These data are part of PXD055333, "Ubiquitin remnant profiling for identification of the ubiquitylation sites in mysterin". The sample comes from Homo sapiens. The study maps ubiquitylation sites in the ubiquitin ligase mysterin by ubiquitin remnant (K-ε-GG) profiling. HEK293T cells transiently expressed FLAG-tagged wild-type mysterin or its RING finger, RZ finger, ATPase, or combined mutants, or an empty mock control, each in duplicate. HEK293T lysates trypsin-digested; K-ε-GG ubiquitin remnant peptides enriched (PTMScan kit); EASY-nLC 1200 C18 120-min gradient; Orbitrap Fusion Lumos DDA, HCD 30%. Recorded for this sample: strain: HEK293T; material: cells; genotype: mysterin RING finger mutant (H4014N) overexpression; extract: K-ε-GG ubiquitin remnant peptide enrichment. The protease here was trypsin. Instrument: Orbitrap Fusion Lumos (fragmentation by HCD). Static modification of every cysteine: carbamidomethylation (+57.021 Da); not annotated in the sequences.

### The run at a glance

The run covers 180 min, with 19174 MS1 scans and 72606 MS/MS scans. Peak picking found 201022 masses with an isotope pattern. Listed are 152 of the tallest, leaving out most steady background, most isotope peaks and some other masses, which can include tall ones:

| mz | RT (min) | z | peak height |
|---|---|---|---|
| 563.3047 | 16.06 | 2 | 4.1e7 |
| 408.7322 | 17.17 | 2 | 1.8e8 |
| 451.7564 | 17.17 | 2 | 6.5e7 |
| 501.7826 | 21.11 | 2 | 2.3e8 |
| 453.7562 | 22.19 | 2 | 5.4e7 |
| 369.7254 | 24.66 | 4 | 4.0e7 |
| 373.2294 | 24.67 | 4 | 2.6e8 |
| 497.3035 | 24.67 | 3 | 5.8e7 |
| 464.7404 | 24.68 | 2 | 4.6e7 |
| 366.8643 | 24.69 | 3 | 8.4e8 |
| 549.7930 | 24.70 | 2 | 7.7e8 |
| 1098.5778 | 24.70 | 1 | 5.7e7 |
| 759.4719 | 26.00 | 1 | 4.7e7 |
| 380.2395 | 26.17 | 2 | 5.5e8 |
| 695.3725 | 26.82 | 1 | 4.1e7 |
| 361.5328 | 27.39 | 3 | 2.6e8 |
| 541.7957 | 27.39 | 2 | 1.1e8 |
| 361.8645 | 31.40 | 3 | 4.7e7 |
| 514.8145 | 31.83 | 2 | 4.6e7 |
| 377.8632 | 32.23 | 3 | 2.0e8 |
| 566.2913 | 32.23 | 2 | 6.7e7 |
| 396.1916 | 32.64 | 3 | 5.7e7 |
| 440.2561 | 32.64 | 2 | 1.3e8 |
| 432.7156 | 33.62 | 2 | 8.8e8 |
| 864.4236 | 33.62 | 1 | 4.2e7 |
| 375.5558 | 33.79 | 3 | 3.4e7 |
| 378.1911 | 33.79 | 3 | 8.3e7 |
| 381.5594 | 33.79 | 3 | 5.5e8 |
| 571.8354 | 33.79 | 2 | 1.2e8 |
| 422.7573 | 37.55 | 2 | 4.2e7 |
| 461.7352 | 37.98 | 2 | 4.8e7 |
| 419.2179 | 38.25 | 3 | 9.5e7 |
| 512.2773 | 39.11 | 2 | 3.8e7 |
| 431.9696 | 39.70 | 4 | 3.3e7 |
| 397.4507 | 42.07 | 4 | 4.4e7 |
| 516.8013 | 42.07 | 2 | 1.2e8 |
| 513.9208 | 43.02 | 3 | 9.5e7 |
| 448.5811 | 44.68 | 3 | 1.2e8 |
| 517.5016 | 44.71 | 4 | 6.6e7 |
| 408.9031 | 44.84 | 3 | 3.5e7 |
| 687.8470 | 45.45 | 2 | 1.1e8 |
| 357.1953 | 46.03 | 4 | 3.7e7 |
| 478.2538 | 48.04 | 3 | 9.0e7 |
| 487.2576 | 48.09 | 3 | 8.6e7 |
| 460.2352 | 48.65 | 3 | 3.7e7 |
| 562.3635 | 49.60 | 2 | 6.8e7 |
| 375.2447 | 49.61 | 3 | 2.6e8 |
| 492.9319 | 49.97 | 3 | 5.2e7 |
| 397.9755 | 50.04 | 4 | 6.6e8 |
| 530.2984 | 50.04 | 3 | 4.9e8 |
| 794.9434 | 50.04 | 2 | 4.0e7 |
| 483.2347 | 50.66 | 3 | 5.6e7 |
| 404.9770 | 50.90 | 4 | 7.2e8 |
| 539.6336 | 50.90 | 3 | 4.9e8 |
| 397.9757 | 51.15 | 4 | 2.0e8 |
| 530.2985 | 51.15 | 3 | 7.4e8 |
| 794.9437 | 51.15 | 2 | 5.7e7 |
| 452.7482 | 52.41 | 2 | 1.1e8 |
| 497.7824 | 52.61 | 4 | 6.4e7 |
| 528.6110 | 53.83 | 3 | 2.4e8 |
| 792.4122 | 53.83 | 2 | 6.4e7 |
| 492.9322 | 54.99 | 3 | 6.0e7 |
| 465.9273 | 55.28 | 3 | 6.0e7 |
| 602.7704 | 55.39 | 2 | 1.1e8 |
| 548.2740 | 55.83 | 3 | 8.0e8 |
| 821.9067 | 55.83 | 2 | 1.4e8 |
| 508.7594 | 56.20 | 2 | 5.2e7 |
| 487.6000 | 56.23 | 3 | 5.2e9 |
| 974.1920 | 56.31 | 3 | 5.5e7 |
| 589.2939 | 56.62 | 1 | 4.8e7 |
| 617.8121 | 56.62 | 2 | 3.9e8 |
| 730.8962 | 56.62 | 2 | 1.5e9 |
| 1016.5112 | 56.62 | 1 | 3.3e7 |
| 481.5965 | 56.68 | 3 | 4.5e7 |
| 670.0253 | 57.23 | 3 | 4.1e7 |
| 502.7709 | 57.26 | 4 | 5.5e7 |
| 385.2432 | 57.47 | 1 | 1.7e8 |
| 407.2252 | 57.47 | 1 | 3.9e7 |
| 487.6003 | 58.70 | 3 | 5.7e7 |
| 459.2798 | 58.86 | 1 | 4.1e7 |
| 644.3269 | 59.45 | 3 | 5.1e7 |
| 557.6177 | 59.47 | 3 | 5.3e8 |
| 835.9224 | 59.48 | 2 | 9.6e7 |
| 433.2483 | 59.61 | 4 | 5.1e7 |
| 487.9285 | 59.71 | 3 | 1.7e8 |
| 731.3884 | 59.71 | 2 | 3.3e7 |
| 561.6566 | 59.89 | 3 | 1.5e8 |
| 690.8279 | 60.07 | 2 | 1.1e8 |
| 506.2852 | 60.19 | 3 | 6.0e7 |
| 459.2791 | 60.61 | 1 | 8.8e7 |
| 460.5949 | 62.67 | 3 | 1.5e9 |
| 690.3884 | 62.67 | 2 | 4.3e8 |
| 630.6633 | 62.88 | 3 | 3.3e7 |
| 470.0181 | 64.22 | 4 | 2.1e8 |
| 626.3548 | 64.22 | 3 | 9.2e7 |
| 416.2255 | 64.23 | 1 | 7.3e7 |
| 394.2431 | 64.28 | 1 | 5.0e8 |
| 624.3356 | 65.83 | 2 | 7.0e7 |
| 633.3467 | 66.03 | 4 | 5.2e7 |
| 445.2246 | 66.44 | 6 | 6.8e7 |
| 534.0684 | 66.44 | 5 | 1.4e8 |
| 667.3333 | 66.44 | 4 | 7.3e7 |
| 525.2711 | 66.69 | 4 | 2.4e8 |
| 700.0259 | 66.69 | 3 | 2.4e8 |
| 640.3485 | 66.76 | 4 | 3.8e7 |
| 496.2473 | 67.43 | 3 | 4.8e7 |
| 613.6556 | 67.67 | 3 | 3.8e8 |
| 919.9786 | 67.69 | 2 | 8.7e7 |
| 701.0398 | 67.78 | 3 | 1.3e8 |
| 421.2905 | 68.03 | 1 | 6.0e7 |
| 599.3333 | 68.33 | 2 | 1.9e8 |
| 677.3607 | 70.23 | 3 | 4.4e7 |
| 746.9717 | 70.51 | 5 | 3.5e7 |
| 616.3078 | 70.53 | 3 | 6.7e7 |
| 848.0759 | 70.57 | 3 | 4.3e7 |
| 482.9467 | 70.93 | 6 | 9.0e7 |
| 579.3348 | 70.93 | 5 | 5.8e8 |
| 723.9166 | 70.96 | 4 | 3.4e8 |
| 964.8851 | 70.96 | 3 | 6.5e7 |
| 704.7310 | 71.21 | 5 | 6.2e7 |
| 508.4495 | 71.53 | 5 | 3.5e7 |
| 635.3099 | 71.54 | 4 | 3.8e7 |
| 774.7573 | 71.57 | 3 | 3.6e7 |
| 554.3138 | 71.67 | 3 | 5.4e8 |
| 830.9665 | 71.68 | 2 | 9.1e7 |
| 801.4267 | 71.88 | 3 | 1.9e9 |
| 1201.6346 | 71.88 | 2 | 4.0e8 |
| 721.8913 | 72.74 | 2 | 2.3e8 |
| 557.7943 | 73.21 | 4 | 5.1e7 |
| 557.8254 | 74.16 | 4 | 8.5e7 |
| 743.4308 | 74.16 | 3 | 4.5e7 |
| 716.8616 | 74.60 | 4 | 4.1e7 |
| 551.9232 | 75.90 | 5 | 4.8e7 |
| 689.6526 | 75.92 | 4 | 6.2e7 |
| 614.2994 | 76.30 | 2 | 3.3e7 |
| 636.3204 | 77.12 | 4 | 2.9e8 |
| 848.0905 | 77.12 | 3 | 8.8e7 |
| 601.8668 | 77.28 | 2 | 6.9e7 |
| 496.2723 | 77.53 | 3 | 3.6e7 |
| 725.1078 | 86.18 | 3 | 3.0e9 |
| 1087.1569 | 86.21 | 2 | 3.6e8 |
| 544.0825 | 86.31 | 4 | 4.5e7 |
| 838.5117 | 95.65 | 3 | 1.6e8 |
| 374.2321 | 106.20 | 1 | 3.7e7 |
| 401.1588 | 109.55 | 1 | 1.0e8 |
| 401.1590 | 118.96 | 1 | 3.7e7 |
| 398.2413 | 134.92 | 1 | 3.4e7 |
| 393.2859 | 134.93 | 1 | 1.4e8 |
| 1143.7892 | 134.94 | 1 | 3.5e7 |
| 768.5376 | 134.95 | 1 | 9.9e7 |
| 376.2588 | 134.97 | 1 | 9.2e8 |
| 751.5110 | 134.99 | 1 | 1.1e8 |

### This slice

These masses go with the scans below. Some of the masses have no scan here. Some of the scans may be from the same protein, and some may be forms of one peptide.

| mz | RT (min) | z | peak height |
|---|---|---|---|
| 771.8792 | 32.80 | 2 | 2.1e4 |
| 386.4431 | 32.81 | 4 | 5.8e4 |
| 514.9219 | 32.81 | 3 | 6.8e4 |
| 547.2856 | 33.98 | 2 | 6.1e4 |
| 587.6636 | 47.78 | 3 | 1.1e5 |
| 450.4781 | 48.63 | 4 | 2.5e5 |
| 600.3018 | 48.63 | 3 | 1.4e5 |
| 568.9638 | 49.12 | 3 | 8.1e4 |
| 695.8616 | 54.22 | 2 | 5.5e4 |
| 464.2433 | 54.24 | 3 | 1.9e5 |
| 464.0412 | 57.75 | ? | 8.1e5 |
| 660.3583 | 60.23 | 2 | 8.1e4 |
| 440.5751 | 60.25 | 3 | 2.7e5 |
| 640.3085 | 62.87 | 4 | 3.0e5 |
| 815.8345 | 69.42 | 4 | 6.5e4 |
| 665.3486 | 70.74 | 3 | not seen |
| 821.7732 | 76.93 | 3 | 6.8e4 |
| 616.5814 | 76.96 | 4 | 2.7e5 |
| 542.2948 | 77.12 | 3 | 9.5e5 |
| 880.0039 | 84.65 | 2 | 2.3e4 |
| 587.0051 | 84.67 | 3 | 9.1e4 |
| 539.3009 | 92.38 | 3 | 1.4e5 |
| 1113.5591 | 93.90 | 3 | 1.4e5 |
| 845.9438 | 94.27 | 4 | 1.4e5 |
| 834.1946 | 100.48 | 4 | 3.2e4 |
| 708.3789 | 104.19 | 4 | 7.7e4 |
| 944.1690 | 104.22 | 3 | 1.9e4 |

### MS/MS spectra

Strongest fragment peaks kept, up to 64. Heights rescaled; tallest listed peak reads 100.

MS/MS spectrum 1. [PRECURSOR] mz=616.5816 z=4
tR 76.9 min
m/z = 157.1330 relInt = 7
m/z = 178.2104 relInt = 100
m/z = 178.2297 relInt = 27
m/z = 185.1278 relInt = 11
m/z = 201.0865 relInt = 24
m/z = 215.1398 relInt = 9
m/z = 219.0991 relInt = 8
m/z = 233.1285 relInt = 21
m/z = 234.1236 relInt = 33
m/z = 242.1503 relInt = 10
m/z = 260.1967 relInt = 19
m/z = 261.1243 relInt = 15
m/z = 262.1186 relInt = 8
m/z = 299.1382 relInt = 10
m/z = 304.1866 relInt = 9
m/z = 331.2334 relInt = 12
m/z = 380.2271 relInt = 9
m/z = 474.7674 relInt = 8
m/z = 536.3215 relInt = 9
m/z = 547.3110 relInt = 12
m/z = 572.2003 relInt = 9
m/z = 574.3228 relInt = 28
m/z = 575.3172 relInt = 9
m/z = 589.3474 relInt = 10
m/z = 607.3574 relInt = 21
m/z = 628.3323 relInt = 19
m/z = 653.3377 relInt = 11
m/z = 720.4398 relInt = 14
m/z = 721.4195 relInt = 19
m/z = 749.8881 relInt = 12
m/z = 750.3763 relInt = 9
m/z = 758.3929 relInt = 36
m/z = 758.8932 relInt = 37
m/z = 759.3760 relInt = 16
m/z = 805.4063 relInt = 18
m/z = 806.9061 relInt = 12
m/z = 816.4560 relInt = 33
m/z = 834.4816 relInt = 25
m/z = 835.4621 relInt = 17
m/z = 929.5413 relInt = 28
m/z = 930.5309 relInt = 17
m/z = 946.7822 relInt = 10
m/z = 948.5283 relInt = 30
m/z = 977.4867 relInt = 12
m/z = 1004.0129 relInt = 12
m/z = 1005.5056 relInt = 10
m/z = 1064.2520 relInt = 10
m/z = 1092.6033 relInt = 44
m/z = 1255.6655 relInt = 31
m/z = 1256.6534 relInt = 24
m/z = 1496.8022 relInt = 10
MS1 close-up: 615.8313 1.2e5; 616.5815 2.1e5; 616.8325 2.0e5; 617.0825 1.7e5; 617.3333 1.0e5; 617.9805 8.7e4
Fragment ions:
  260.20 y2
  331.23 y3
  574.32 y5
  816.46 y6
  929.54 y7
  1092.60 y8
  1255.67 y9
  628.33 y9^2
  758.39 y11^2
  185.13 b2
  536.32 b5
  607.36 b6
  304.19 b6^2
  720.44 b7
  834.48 b8
  948.53 b9
  474.77 b9^2
  749.89 y11-NH3^2
  806.91 y12-NH3^2
  589.35 b6-H2O
  758.89 b13-H2O^2
  759.38 b13-NH3^2
  157.13 a2
  201.09 internal EA
  233.13 internal PY-CO
  261.12 internal PY
Call: IALHTALNNPYYYLK[GG]NEALK
P(correct): 99%
Protein: Origin recognition complex subunit 3 (ORC3, Q9UBD5)

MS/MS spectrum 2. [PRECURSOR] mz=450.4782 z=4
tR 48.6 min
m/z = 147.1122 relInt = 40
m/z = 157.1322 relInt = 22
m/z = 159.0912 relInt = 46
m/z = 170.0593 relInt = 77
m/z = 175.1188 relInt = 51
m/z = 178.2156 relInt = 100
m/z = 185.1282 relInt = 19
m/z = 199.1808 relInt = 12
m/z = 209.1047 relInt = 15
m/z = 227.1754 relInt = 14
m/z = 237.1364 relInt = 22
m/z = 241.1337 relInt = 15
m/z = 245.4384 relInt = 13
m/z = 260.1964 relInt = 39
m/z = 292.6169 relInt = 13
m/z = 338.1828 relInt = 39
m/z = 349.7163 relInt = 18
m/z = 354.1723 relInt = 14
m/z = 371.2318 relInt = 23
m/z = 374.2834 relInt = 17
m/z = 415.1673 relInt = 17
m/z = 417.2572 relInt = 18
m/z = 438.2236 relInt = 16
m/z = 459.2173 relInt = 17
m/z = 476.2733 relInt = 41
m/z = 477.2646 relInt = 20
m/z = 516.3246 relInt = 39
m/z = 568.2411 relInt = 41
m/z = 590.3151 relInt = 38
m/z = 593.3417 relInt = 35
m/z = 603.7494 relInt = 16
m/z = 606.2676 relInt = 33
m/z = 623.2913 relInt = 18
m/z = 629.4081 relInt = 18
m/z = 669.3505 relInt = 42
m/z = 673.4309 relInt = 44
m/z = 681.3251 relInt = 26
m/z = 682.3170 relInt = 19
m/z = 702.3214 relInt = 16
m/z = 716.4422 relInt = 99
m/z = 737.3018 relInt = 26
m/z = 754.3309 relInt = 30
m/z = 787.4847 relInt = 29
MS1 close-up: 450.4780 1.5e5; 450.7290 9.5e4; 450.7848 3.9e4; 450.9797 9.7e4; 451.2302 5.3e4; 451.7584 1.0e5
Fragment ions:
  147.11 y1
  260.20 y2
  476.27 y4
  590.32 y5
  623.29 b5
  754.33 b6
  371.23 y3-H2O
  159.09 W immonium
Call: WVHAEMVNK[GG]NSELK
P(correct): 90%
Protein: ATP-dependent DNA helicase Q1 (RECQL, P46063)

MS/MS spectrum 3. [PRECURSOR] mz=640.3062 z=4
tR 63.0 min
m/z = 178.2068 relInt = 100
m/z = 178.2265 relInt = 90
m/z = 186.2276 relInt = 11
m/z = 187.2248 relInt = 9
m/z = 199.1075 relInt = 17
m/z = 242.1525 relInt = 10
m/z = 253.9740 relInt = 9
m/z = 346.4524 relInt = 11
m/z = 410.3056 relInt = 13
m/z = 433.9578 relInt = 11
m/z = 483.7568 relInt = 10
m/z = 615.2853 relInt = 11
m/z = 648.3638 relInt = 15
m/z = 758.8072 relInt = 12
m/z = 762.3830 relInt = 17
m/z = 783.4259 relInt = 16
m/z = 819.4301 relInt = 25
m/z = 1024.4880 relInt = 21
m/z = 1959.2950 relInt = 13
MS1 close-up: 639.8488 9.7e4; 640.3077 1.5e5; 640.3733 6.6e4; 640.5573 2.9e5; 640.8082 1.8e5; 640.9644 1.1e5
Fragment ions:
  648.36 y5
  819.43 y7
  483.76 y8^2
  199.11 b2
Call: TPSPEPVDKDFYSEFGNK[GG]TTGK
P(correct): 55%
Other candidates: something unlisted - 45%
Protein: Nischarin (NISCH, Q9Y2I1), if the peptide is right

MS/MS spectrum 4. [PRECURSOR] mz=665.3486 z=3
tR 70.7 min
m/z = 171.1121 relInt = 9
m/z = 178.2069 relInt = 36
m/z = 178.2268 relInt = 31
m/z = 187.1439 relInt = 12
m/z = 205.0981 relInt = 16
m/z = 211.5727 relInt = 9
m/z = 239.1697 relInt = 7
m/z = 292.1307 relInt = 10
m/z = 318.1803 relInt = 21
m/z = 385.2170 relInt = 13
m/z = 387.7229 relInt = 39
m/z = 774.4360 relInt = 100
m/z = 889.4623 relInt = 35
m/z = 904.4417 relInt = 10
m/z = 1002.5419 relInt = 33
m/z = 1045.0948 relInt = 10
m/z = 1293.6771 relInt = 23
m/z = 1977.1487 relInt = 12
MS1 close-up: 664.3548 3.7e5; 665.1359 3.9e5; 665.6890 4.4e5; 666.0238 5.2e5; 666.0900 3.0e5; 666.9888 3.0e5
Fragment ions: none
Call: none found

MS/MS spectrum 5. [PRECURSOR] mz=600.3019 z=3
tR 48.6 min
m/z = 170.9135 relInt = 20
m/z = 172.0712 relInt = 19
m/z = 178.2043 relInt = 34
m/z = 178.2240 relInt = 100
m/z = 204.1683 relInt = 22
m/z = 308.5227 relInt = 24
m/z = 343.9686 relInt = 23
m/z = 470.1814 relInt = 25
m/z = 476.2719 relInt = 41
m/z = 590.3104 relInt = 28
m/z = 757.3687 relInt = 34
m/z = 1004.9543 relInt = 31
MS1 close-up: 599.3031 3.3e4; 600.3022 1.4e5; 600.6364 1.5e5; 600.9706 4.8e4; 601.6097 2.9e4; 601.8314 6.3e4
Fragment ions:
  476.27 y4
  590.31 y5
  757.37 y12^2
Call: WVHAEMVNK[GG]NSELK
P(correct): 60%
Other candidates: something unlisted - 40%
Protein: ATP-dependent DNA helicase Q1 (RECQL, P46063), if the peptide is right

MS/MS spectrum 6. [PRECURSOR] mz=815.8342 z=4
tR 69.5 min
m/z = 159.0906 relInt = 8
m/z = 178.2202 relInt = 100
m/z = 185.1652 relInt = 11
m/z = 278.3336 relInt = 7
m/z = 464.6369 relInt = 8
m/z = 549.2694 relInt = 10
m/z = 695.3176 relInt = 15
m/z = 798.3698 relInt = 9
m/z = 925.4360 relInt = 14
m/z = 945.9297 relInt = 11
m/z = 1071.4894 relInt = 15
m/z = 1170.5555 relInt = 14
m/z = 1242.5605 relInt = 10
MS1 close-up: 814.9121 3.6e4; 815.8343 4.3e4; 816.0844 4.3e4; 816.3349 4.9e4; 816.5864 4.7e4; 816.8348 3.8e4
Fragment ions:
  1071.49 b9
  1170.56 b10
  925.44 b8-NH3
  185.17 a2
  159.09 W immonium
Call: VLMAQHFDEVWNSEACNK[GG]MCDNCCK
P(correct): 55%
Other candidates: VLMAQHFDEVWNSEACNKMCDNCCK[GG] - 5%; something unlisted - 40%
Localization is not certain.
Protein: ATP-dependent DNA helicase Q1 (RECQL, P46063), if the peptide is right

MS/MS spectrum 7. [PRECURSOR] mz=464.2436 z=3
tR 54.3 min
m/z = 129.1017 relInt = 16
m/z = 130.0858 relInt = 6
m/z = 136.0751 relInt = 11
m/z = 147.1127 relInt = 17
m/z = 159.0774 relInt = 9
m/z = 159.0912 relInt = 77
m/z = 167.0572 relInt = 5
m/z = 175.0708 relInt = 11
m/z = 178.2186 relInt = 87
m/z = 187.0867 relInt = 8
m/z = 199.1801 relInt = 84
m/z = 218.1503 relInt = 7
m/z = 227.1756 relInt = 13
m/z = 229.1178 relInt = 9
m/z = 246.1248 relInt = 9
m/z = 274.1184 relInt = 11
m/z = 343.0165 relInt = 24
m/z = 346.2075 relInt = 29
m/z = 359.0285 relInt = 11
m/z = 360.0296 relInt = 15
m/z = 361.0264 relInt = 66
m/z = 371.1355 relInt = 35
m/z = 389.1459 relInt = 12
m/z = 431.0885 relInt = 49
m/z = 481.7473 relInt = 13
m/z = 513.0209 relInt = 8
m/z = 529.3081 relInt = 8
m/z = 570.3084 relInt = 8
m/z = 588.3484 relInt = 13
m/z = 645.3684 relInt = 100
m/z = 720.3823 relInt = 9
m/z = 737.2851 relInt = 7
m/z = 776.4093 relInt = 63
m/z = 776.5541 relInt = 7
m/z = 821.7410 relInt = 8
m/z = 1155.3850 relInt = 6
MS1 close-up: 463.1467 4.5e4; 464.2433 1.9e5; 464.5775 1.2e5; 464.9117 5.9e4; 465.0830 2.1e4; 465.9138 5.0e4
Fragment ions:
  147.11 y1
  218.15 y2
  346.21 y4
  588.35 y5
  645.37 y6
  776.41 y7
  481.75 y8^2
  227.18 b2
  129.10 y1-H2O
  130.09 y1-NH3
  199.18 a2
  229.12 internal ID
  246.12 internal SW-CO
  274.12 internal SW
  371.14 internal DSW-H2O
  389.15 internal DSW
  159.09 W immonium
Call: LIDSWMGK[GG]GAAK
P(correct): 99%
Protein: ATP-dependent DNA helicase Q1 (RECQL, P46063)

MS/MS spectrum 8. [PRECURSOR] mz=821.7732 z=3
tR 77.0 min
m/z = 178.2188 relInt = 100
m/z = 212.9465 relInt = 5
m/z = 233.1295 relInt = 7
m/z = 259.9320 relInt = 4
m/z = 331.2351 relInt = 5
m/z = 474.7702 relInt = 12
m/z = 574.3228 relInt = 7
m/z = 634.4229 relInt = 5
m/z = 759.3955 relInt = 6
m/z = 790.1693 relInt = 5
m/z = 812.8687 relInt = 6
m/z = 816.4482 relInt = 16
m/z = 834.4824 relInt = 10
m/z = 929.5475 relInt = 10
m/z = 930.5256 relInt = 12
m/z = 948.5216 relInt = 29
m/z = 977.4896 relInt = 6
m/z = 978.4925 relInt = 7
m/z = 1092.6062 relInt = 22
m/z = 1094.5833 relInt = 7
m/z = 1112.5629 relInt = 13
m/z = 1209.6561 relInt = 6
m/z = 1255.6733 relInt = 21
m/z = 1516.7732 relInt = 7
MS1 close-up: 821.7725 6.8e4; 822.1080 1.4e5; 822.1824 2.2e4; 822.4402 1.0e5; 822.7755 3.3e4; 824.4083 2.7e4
Same neutral mass as scan 1, in a different charge state and at about the same time. Recurring here: scan 1's b9, b9^2, y3, y5, y6, y7, y8 and y9.
Fragment ions:
  331.24 y3
  574.32 y5
  816.45 y6
  929.55 y7
  1092.61 y8
  1255.67 y9
  834.48 b8
  948.52 b9
  474.77 b9^2
  930.53 b9-H2O
  1516.77 b13-H2O
Call: IALHTALNNPYYYLK[GG]NEALK
P(correct): 90%
Protein: Origin recognition complex subunit 3 (ORC3, Q9UBD5)

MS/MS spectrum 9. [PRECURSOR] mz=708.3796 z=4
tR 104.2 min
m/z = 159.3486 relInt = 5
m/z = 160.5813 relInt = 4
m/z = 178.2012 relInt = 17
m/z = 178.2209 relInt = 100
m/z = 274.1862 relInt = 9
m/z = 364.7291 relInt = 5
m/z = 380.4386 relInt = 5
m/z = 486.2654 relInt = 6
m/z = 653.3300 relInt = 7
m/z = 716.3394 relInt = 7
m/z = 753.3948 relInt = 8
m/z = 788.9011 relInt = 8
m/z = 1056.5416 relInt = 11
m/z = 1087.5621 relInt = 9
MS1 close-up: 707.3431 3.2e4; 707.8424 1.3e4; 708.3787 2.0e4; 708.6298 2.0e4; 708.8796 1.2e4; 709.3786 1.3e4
Fragment ions:
  274.19 y2
  486.27 y4
  1087.56 y10
  653.33 y12^2
  753.39 y14^2
  788.90 y15^2
  716.34 b6
  1056.54 b9
Call: KWSANEIQVVVATVAFGMGIDKPDVR
P(correct): 90%
Protein: ATP-dependent DNA helicase Q1 (RECQL, P46063)

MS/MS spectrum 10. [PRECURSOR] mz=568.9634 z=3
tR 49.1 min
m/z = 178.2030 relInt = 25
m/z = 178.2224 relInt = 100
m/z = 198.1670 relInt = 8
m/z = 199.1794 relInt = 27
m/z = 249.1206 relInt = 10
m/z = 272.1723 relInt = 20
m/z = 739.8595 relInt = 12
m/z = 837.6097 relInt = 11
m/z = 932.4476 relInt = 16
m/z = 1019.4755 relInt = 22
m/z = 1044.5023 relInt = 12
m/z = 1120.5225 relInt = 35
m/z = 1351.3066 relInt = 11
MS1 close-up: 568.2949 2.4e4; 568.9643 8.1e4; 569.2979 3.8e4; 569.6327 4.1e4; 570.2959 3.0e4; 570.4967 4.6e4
Fragment ions:
  932.45 y6
  1019.48 y7
  1120.52 y8
  739.86 y12^2
  199.18 a2
Call: LLGSTLTSEEK[GG]QER
P(correct): 90%
Protein: Actin-related protein 5 (ACTR5, Q9H9F9)

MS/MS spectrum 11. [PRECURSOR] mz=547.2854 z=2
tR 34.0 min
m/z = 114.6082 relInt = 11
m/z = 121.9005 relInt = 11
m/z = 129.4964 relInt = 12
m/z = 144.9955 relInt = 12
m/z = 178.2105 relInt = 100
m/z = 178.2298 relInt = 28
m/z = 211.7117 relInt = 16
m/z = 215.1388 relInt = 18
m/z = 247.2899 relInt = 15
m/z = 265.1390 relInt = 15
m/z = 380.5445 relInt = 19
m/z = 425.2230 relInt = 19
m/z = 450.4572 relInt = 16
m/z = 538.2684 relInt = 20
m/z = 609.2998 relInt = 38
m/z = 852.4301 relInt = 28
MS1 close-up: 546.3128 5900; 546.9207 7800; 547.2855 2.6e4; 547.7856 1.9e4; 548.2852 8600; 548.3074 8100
Fragment ions:
  538.27 y4
  609.30 y5
  215.14 a2
Call: LEK[GG]AYEAR
P(correct): 90%
Protein: ATP-dependent DNA helicase Q1 (RECQL, P46063)

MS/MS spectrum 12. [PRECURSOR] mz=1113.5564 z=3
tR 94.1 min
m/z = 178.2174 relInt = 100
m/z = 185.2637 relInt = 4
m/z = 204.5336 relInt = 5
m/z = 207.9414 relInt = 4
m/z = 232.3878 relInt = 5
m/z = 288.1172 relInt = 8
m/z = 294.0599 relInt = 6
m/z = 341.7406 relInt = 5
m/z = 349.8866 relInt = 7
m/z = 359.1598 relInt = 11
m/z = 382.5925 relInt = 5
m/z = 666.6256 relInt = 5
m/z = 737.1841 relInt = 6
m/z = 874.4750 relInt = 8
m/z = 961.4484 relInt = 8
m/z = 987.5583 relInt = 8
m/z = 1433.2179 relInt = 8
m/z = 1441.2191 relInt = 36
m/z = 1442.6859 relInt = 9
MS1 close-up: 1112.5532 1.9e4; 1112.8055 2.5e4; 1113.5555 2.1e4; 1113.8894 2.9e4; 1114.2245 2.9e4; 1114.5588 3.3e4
Fragment ions:
  874.48 y7
  987.56 y8
  1441.22 y24^2
  288.12 b3
  359.16 b4
Call: SEAAVPPWVDTNDEETIQQQILALSADK[GG]R
P(correct): 60%
Other candidates: something unlisted - 40%
Protein: Synapse-associated protein 1 (SYAP1, Q96A49), if the peptide is right

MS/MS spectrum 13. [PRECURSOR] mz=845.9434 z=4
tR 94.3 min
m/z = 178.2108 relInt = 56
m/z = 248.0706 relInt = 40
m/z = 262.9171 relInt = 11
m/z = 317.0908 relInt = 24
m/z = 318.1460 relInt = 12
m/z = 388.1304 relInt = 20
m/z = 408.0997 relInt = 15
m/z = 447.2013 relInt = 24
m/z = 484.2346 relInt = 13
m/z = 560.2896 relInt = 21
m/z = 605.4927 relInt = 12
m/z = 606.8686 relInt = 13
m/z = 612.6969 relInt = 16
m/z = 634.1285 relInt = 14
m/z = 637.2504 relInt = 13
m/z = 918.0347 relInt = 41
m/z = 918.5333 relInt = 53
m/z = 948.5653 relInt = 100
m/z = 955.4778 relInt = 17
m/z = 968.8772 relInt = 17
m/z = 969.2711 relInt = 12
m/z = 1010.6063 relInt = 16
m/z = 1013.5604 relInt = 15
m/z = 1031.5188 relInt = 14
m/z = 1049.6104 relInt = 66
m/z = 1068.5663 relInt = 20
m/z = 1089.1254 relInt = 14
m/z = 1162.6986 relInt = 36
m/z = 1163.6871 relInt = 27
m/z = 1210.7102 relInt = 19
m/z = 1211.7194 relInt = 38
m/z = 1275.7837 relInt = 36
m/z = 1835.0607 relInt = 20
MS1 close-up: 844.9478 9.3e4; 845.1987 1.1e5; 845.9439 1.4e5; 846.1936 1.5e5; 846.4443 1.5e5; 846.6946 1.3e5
Fragment ions:
  948.57 y8
  1049.61 y9
  1162.70 y10
  1275.78 y11
  1835.06 y15
  918.03 y15^2
  1089.13 y19^2
  248.07 b2
  408.10 b3
  447.20 internal PYW
  560.29 internal IPYW
  918.53 y15^2 iso1
Call: SCCAPSEAVK[GG]SAAIPYWLLLTPQHLNVIK
P(correct): 90%
Protein: Nischarin (NISCH, Q9Y2I1)

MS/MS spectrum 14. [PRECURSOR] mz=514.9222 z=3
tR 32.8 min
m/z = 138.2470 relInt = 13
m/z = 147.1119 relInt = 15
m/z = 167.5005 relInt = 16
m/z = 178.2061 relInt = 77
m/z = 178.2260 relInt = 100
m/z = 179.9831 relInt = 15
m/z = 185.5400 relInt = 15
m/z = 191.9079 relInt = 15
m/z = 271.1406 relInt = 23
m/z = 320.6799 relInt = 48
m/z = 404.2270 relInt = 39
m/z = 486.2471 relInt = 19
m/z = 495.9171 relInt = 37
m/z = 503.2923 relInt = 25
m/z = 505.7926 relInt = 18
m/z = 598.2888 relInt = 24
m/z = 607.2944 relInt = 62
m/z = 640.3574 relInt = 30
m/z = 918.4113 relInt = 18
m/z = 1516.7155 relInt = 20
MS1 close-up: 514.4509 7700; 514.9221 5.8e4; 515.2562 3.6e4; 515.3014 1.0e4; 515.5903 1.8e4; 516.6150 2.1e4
Fragment ions:
  404.23 y3
  503.29 y4
  640.36 y5
  320.68 y5^2
  607.29 y10^2
  598.29 y10-H2O^2
Call: SK[GG]EEESVHVTQR
P(correct): 90%
Protein: Origin recognition complex subunit 3 (ORC3, Q9UBD5)

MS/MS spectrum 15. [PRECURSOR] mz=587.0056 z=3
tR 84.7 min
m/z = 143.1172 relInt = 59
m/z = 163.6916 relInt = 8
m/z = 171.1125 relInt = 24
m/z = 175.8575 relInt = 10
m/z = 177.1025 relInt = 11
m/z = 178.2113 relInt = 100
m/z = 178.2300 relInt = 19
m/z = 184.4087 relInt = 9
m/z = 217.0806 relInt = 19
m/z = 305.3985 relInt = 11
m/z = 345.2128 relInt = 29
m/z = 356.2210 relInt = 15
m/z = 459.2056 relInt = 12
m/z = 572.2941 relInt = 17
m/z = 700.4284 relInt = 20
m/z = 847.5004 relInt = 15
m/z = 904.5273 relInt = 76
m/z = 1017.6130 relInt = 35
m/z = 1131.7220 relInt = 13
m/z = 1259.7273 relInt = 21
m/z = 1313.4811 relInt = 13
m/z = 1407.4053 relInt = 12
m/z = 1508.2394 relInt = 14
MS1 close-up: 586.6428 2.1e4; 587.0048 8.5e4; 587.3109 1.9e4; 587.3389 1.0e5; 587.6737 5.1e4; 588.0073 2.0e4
Fragment ions:
  345.21 y3
  700.43 y5
  847.50 y6
  904.53 y7
  1017.61 y8
  1259.73 y10
  171.11 b2
  143.12 a2
  217.08 internal SE
  459.21 internal SELE
Call: AVSELELLGFIK[GG]PTK
P(correct): 98%
Protein: Origin recognition complex subunit 3 (ORC3, Q9UBD5)

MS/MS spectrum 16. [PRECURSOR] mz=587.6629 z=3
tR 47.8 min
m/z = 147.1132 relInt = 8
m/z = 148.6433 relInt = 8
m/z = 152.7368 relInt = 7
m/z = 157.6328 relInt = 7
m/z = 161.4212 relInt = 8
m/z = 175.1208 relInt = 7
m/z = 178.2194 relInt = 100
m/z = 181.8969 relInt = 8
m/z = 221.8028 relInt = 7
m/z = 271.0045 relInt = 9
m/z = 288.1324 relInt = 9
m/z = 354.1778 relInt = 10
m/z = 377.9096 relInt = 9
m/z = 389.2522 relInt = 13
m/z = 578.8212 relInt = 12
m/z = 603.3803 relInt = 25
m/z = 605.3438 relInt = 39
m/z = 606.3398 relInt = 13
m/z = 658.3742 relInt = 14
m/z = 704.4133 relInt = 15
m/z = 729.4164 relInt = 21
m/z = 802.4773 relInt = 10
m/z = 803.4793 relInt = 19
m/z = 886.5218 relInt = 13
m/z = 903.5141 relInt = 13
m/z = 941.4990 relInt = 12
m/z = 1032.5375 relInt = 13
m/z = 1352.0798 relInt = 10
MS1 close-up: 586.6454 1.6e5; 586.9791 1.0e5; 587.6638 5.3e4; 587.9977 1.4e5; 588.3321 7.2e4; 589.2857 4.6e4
Fragment ions:
  147.11 y1
  389.25 y2
  603.38 y4
  802.48 y6
  903.51 y7
  658.37 b6
  729.42 b7
  941.50 b9-H2O
Call: KITESVAETAQTIK[GG]K
P(correct): 95%
Protein: Synapse-associated protein 1 (SYAP1, Q96A49)

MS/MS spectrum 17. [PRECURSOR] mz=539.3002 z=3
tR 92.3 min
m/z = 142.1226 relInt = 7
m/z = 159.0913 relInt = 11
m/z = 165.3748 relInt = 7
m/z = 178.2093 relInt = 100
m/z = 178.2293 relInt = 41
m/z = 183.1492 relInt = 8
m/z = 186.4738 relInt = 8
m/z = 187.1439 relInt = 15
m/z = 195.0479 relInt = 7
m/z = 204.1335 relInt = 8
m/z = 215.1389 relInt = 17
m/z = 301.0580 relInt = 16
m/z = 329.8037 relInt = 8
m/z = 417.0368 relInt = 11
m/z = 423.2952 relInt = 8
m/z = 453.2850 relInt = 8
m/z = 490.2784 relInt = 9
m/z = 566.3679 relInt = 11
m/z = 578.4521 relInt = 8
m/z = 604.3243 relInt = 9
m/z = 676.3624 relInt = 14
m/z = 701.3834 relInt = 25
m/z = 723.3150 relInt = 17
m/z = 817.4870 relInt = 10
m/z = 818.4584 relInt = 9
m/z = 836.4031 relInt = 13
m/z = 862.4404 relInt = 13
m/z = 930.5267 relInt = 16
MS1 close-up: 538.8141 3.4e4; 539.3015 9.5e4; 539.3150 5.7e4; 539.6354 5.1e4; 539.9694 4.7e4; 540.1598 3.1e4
Fragment ions:
  204.13 y2
  723.32 y6
  836.40 y7
  701.38 y11^2
  215.14 b2
  187.14 a2
  453.29 internal PLK[GG]
  566.37 internal PLK[GG]L
  159.09 W immonium
Call: LTPLK[GG]LIDSWMGK
P(correct): 90%
Protein: ATP-dependent DNA helicase Q1 (RECQL, P46063)

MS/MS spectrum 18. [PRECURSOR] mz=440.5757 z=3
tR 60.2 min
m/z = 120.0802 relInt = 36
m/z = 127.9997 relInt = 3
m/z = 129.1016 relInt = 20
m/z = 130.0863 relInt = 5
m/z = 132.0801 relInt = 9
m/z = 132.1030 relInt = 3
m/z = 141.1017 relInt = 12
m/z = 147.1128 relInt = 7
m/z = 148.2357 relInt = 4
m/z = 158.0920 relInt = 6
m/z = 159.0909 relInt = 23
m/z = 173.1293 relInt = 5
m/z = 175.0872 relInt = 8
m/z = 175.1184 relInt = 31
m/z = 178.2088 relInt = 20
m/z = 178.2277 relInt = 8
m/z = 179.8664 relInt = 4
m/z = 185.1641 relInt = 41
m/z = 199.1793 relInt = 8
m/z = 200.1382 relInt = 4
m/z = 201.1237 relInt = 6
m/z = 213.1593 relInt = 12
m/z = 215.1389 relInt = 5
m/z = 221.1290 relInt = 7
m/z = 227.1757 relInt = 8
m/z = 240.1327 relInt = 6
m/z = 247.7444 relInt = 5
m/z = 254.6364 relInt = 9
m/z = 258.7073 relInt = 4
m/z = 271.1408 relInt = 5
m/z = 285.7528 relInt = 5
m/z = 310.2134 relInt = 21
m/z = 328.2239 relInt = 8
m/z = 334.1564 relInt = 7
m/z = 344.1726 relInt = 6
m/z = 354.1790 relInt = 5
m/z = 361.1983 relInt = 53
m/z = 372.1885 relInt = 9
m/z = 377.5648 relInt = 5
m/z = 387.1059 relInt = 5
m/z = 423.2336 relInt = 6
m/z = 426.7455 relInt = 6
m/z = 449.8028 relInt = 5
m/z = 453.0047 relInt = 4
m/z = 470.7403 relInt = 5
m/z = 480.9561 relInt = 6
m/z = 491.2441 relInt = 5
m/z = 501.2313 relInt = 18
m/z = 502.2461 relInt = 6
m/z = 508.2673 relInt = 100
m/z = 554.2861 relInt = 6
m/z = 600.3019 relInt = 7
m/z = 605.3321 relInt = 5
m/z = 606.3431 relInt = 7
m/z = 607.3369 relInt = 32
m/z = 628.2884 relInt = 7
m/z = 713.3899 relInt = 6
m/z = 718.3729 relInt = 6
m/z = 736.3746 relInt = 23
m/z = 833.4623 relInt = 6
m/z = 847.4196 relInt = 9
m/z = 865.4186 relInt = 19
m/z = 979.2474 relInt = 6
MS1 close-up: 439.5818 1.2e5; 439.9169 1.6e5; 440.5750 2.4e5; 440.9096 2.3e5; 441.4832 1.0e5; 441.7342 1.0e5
Fragment ions:
  175.12 y1
  361.20 y2
  508.27 y3
  254.64 y3^2
  607.34 y4
  736.37 y5
  865.42 y6
  554.29 y7^2
  213.16 b2
  713.39 b5
  158.09 y1-NH3
  344.17 y2-NH3
  491.24 y3-NH3
  718.37 y5-H2O
  847.42 y6-H2O
  185.16 a2
  334.16 internal FW
  354.18 internal K[GG]E-H2O
  372.19 internal K[GG]E
  501.23 internal K[GG]EE
  600.30 internal VK[GG]EE
  120.08 F immonium
  159.09 W immonium
Call: LVK[GG]EEVFWR
P(correct): 99%
Protein: Synapse-associated protein 1 (SYAP1, Q96A49)

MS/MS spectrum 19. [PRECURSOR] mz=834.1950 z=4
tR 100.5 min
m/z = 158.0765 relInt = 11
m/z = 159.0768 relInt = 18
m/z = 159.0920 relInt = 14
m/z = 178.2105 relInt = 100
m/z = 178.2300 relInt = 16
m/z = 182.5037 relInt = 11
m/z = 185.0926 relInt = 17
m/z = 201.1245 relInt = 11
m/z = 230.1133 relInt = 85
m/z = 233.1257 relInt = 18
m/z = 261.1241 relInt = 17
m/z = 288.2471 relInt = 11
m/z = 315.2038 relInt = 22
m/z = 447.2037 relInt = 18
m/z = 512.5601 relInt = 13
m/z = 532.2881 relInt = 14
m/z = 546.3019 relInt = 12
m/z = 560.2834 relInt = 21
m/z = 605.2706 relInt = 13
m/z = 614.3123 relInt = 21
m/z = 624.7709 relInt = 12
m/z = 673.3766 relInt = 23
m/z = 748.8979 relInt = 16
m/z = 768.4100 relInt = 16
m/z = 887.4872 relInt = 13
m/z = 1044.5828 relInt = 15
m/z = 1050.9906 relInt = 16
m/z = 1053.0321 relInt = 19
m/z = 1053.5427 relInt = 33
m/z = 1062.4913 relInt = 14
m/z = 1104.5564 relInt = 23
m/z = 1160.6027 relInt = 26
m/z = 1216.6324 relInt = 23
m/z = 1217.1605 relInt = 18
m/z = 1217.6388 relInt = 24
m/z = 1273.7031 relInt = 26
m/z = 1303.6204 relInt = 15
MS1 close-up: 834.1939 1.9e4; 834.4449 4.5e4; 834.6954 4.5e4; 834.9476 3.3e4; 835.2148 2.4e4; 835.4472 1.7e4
Fragment ions:
  614.31 y5
  1303.62 y10
  1053.03 y17^2
  1216.63 y20^2
  159.08 b2
  230.11 b3
  447.20 internal PYW
  560.28 internal IPYW
  159.09 W immonium
  1053.54 y17^2 iso1
Call: SAAIPYWLLLTPQHLNVIK[GG]ADFNPMPNR
P(correct): 60%
Other candidates: something unlisted - 40%
Protein: Nischarin (NISCH, Q9Y2I1), if the peptide is right

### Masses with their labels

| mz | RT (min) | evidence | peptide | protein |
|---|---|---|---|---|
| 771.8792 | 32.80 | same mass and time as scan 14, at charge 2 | SK[GG]EEESVHVTQR | ORC3 |
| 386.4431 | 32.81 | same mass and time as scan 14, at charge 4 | SK[GG]EEESVHVTQR | ORC3 |
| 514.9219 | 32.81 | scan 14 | SK[GG]EEESVHVTQR | ORC3 |
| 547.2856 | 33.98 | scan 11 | LEK[GG]AYEAR | RECQL |
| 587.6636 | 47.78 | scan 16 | KITESVAETAQTIK[GG]K | SYAP1 |
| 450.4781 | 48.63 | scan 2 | WVHAEMVNK[GG]NSELK | RECQL |
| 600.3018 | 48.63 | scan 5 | WVHAEMVNK[GG]NSELK (uncertain) | RECQL, if the peptide is right |
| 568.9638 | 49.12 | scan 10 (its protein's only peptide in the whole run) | LLGSTLTSEEK[GG]QER | ACTR5 (rests on one peptide) |
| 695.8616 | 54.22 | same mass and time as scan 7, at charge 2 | LIDSWMGK[GG]GAAK | RECQL |
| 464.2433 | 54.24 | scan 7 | LIDSWMGK[GG]GAAK | RECQL |
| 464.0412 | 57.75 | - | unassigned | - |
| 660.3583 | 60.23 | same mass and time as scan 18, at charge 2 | LVK[GG]EEVFWR | SYAP1 |
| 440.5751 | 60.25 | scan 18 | LVK[GG]EEVFWR | SYAP1 |
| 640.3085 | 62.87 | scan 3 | TPSPEPVDKDFYSEFGNK[GG]TTGK (uncertain) | NISCH, if the peptide is right |
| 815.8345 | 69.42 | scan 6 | VLMAQHFDEVWNSEACNK[GG]MCDNCCK (uncertain) | RECQL, if the peptide is right |
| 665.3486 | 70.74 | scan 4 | unassigned | - |
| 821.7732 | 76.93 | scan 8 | IALHTALNNPYYYLK[GG]NEALK | ORC3 |
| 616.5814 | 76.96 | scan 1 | IALHTALNNPYYYLK[GG]NEALK | ORC3 |
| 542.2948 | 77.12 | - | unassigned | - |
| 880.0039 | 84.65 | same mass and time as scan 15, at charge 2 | AVSELELLGFIK[GG]PTK | ORC3 |
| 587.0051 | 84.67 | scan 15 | AVSELELLGFIK[GG]PTK | ORC3 |
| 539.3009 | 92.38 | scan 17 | LTPLK[GG]LIDSWMGK | RECQL |
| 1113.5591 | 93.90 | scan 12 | SEAAVPPWVDTNDEETIQQQILALSADK[GG]R (uncertain) | SYAP1, if the peptide is right |
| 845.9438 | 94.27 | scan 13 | SCCAPSEAVK[GG]SAAIPYWLLLTPQHLNVIK | NISCH |
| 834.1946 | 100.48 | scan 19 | SAAIPYWLLLTPQHLNVIK[GG]ADFNPMPNR (uncertain) | NISCH, if the peptide is right |
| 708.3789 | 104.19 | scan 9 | KWSANEIQVVVATVAFGMGIDKPDVR | RECQL |
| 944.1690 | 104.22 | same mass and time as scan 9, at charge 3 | KWSANEIQVVVATVAFGMGIDKPDVR | RECQL |

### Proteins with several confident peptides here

- Scans 1, 8, 14 and 15: 3 peptides of Origin recognition complex subunit 3 (ORC3, Q9UBD5). These scans cover residues 164-175, 597-616 and 683-697 of its 711 residues.
- Scans 2, 7, 9, 11 and 17: 5 peptides of ATP-dependent DNA helicase Q1 (RECQL, P46063). These scans cover residues 172-185, 204-211, 359-384 and 510-526 of its 649 residues. Scans 5 and 6 may belong here too.
- Scans 16 and 18: 2 peptides of Synapse-associated protein 1 (SYAP1, Q96A49). These scans cover residues 71-85 and 192-200 of its 352 residues. Scan 12 may belong here too.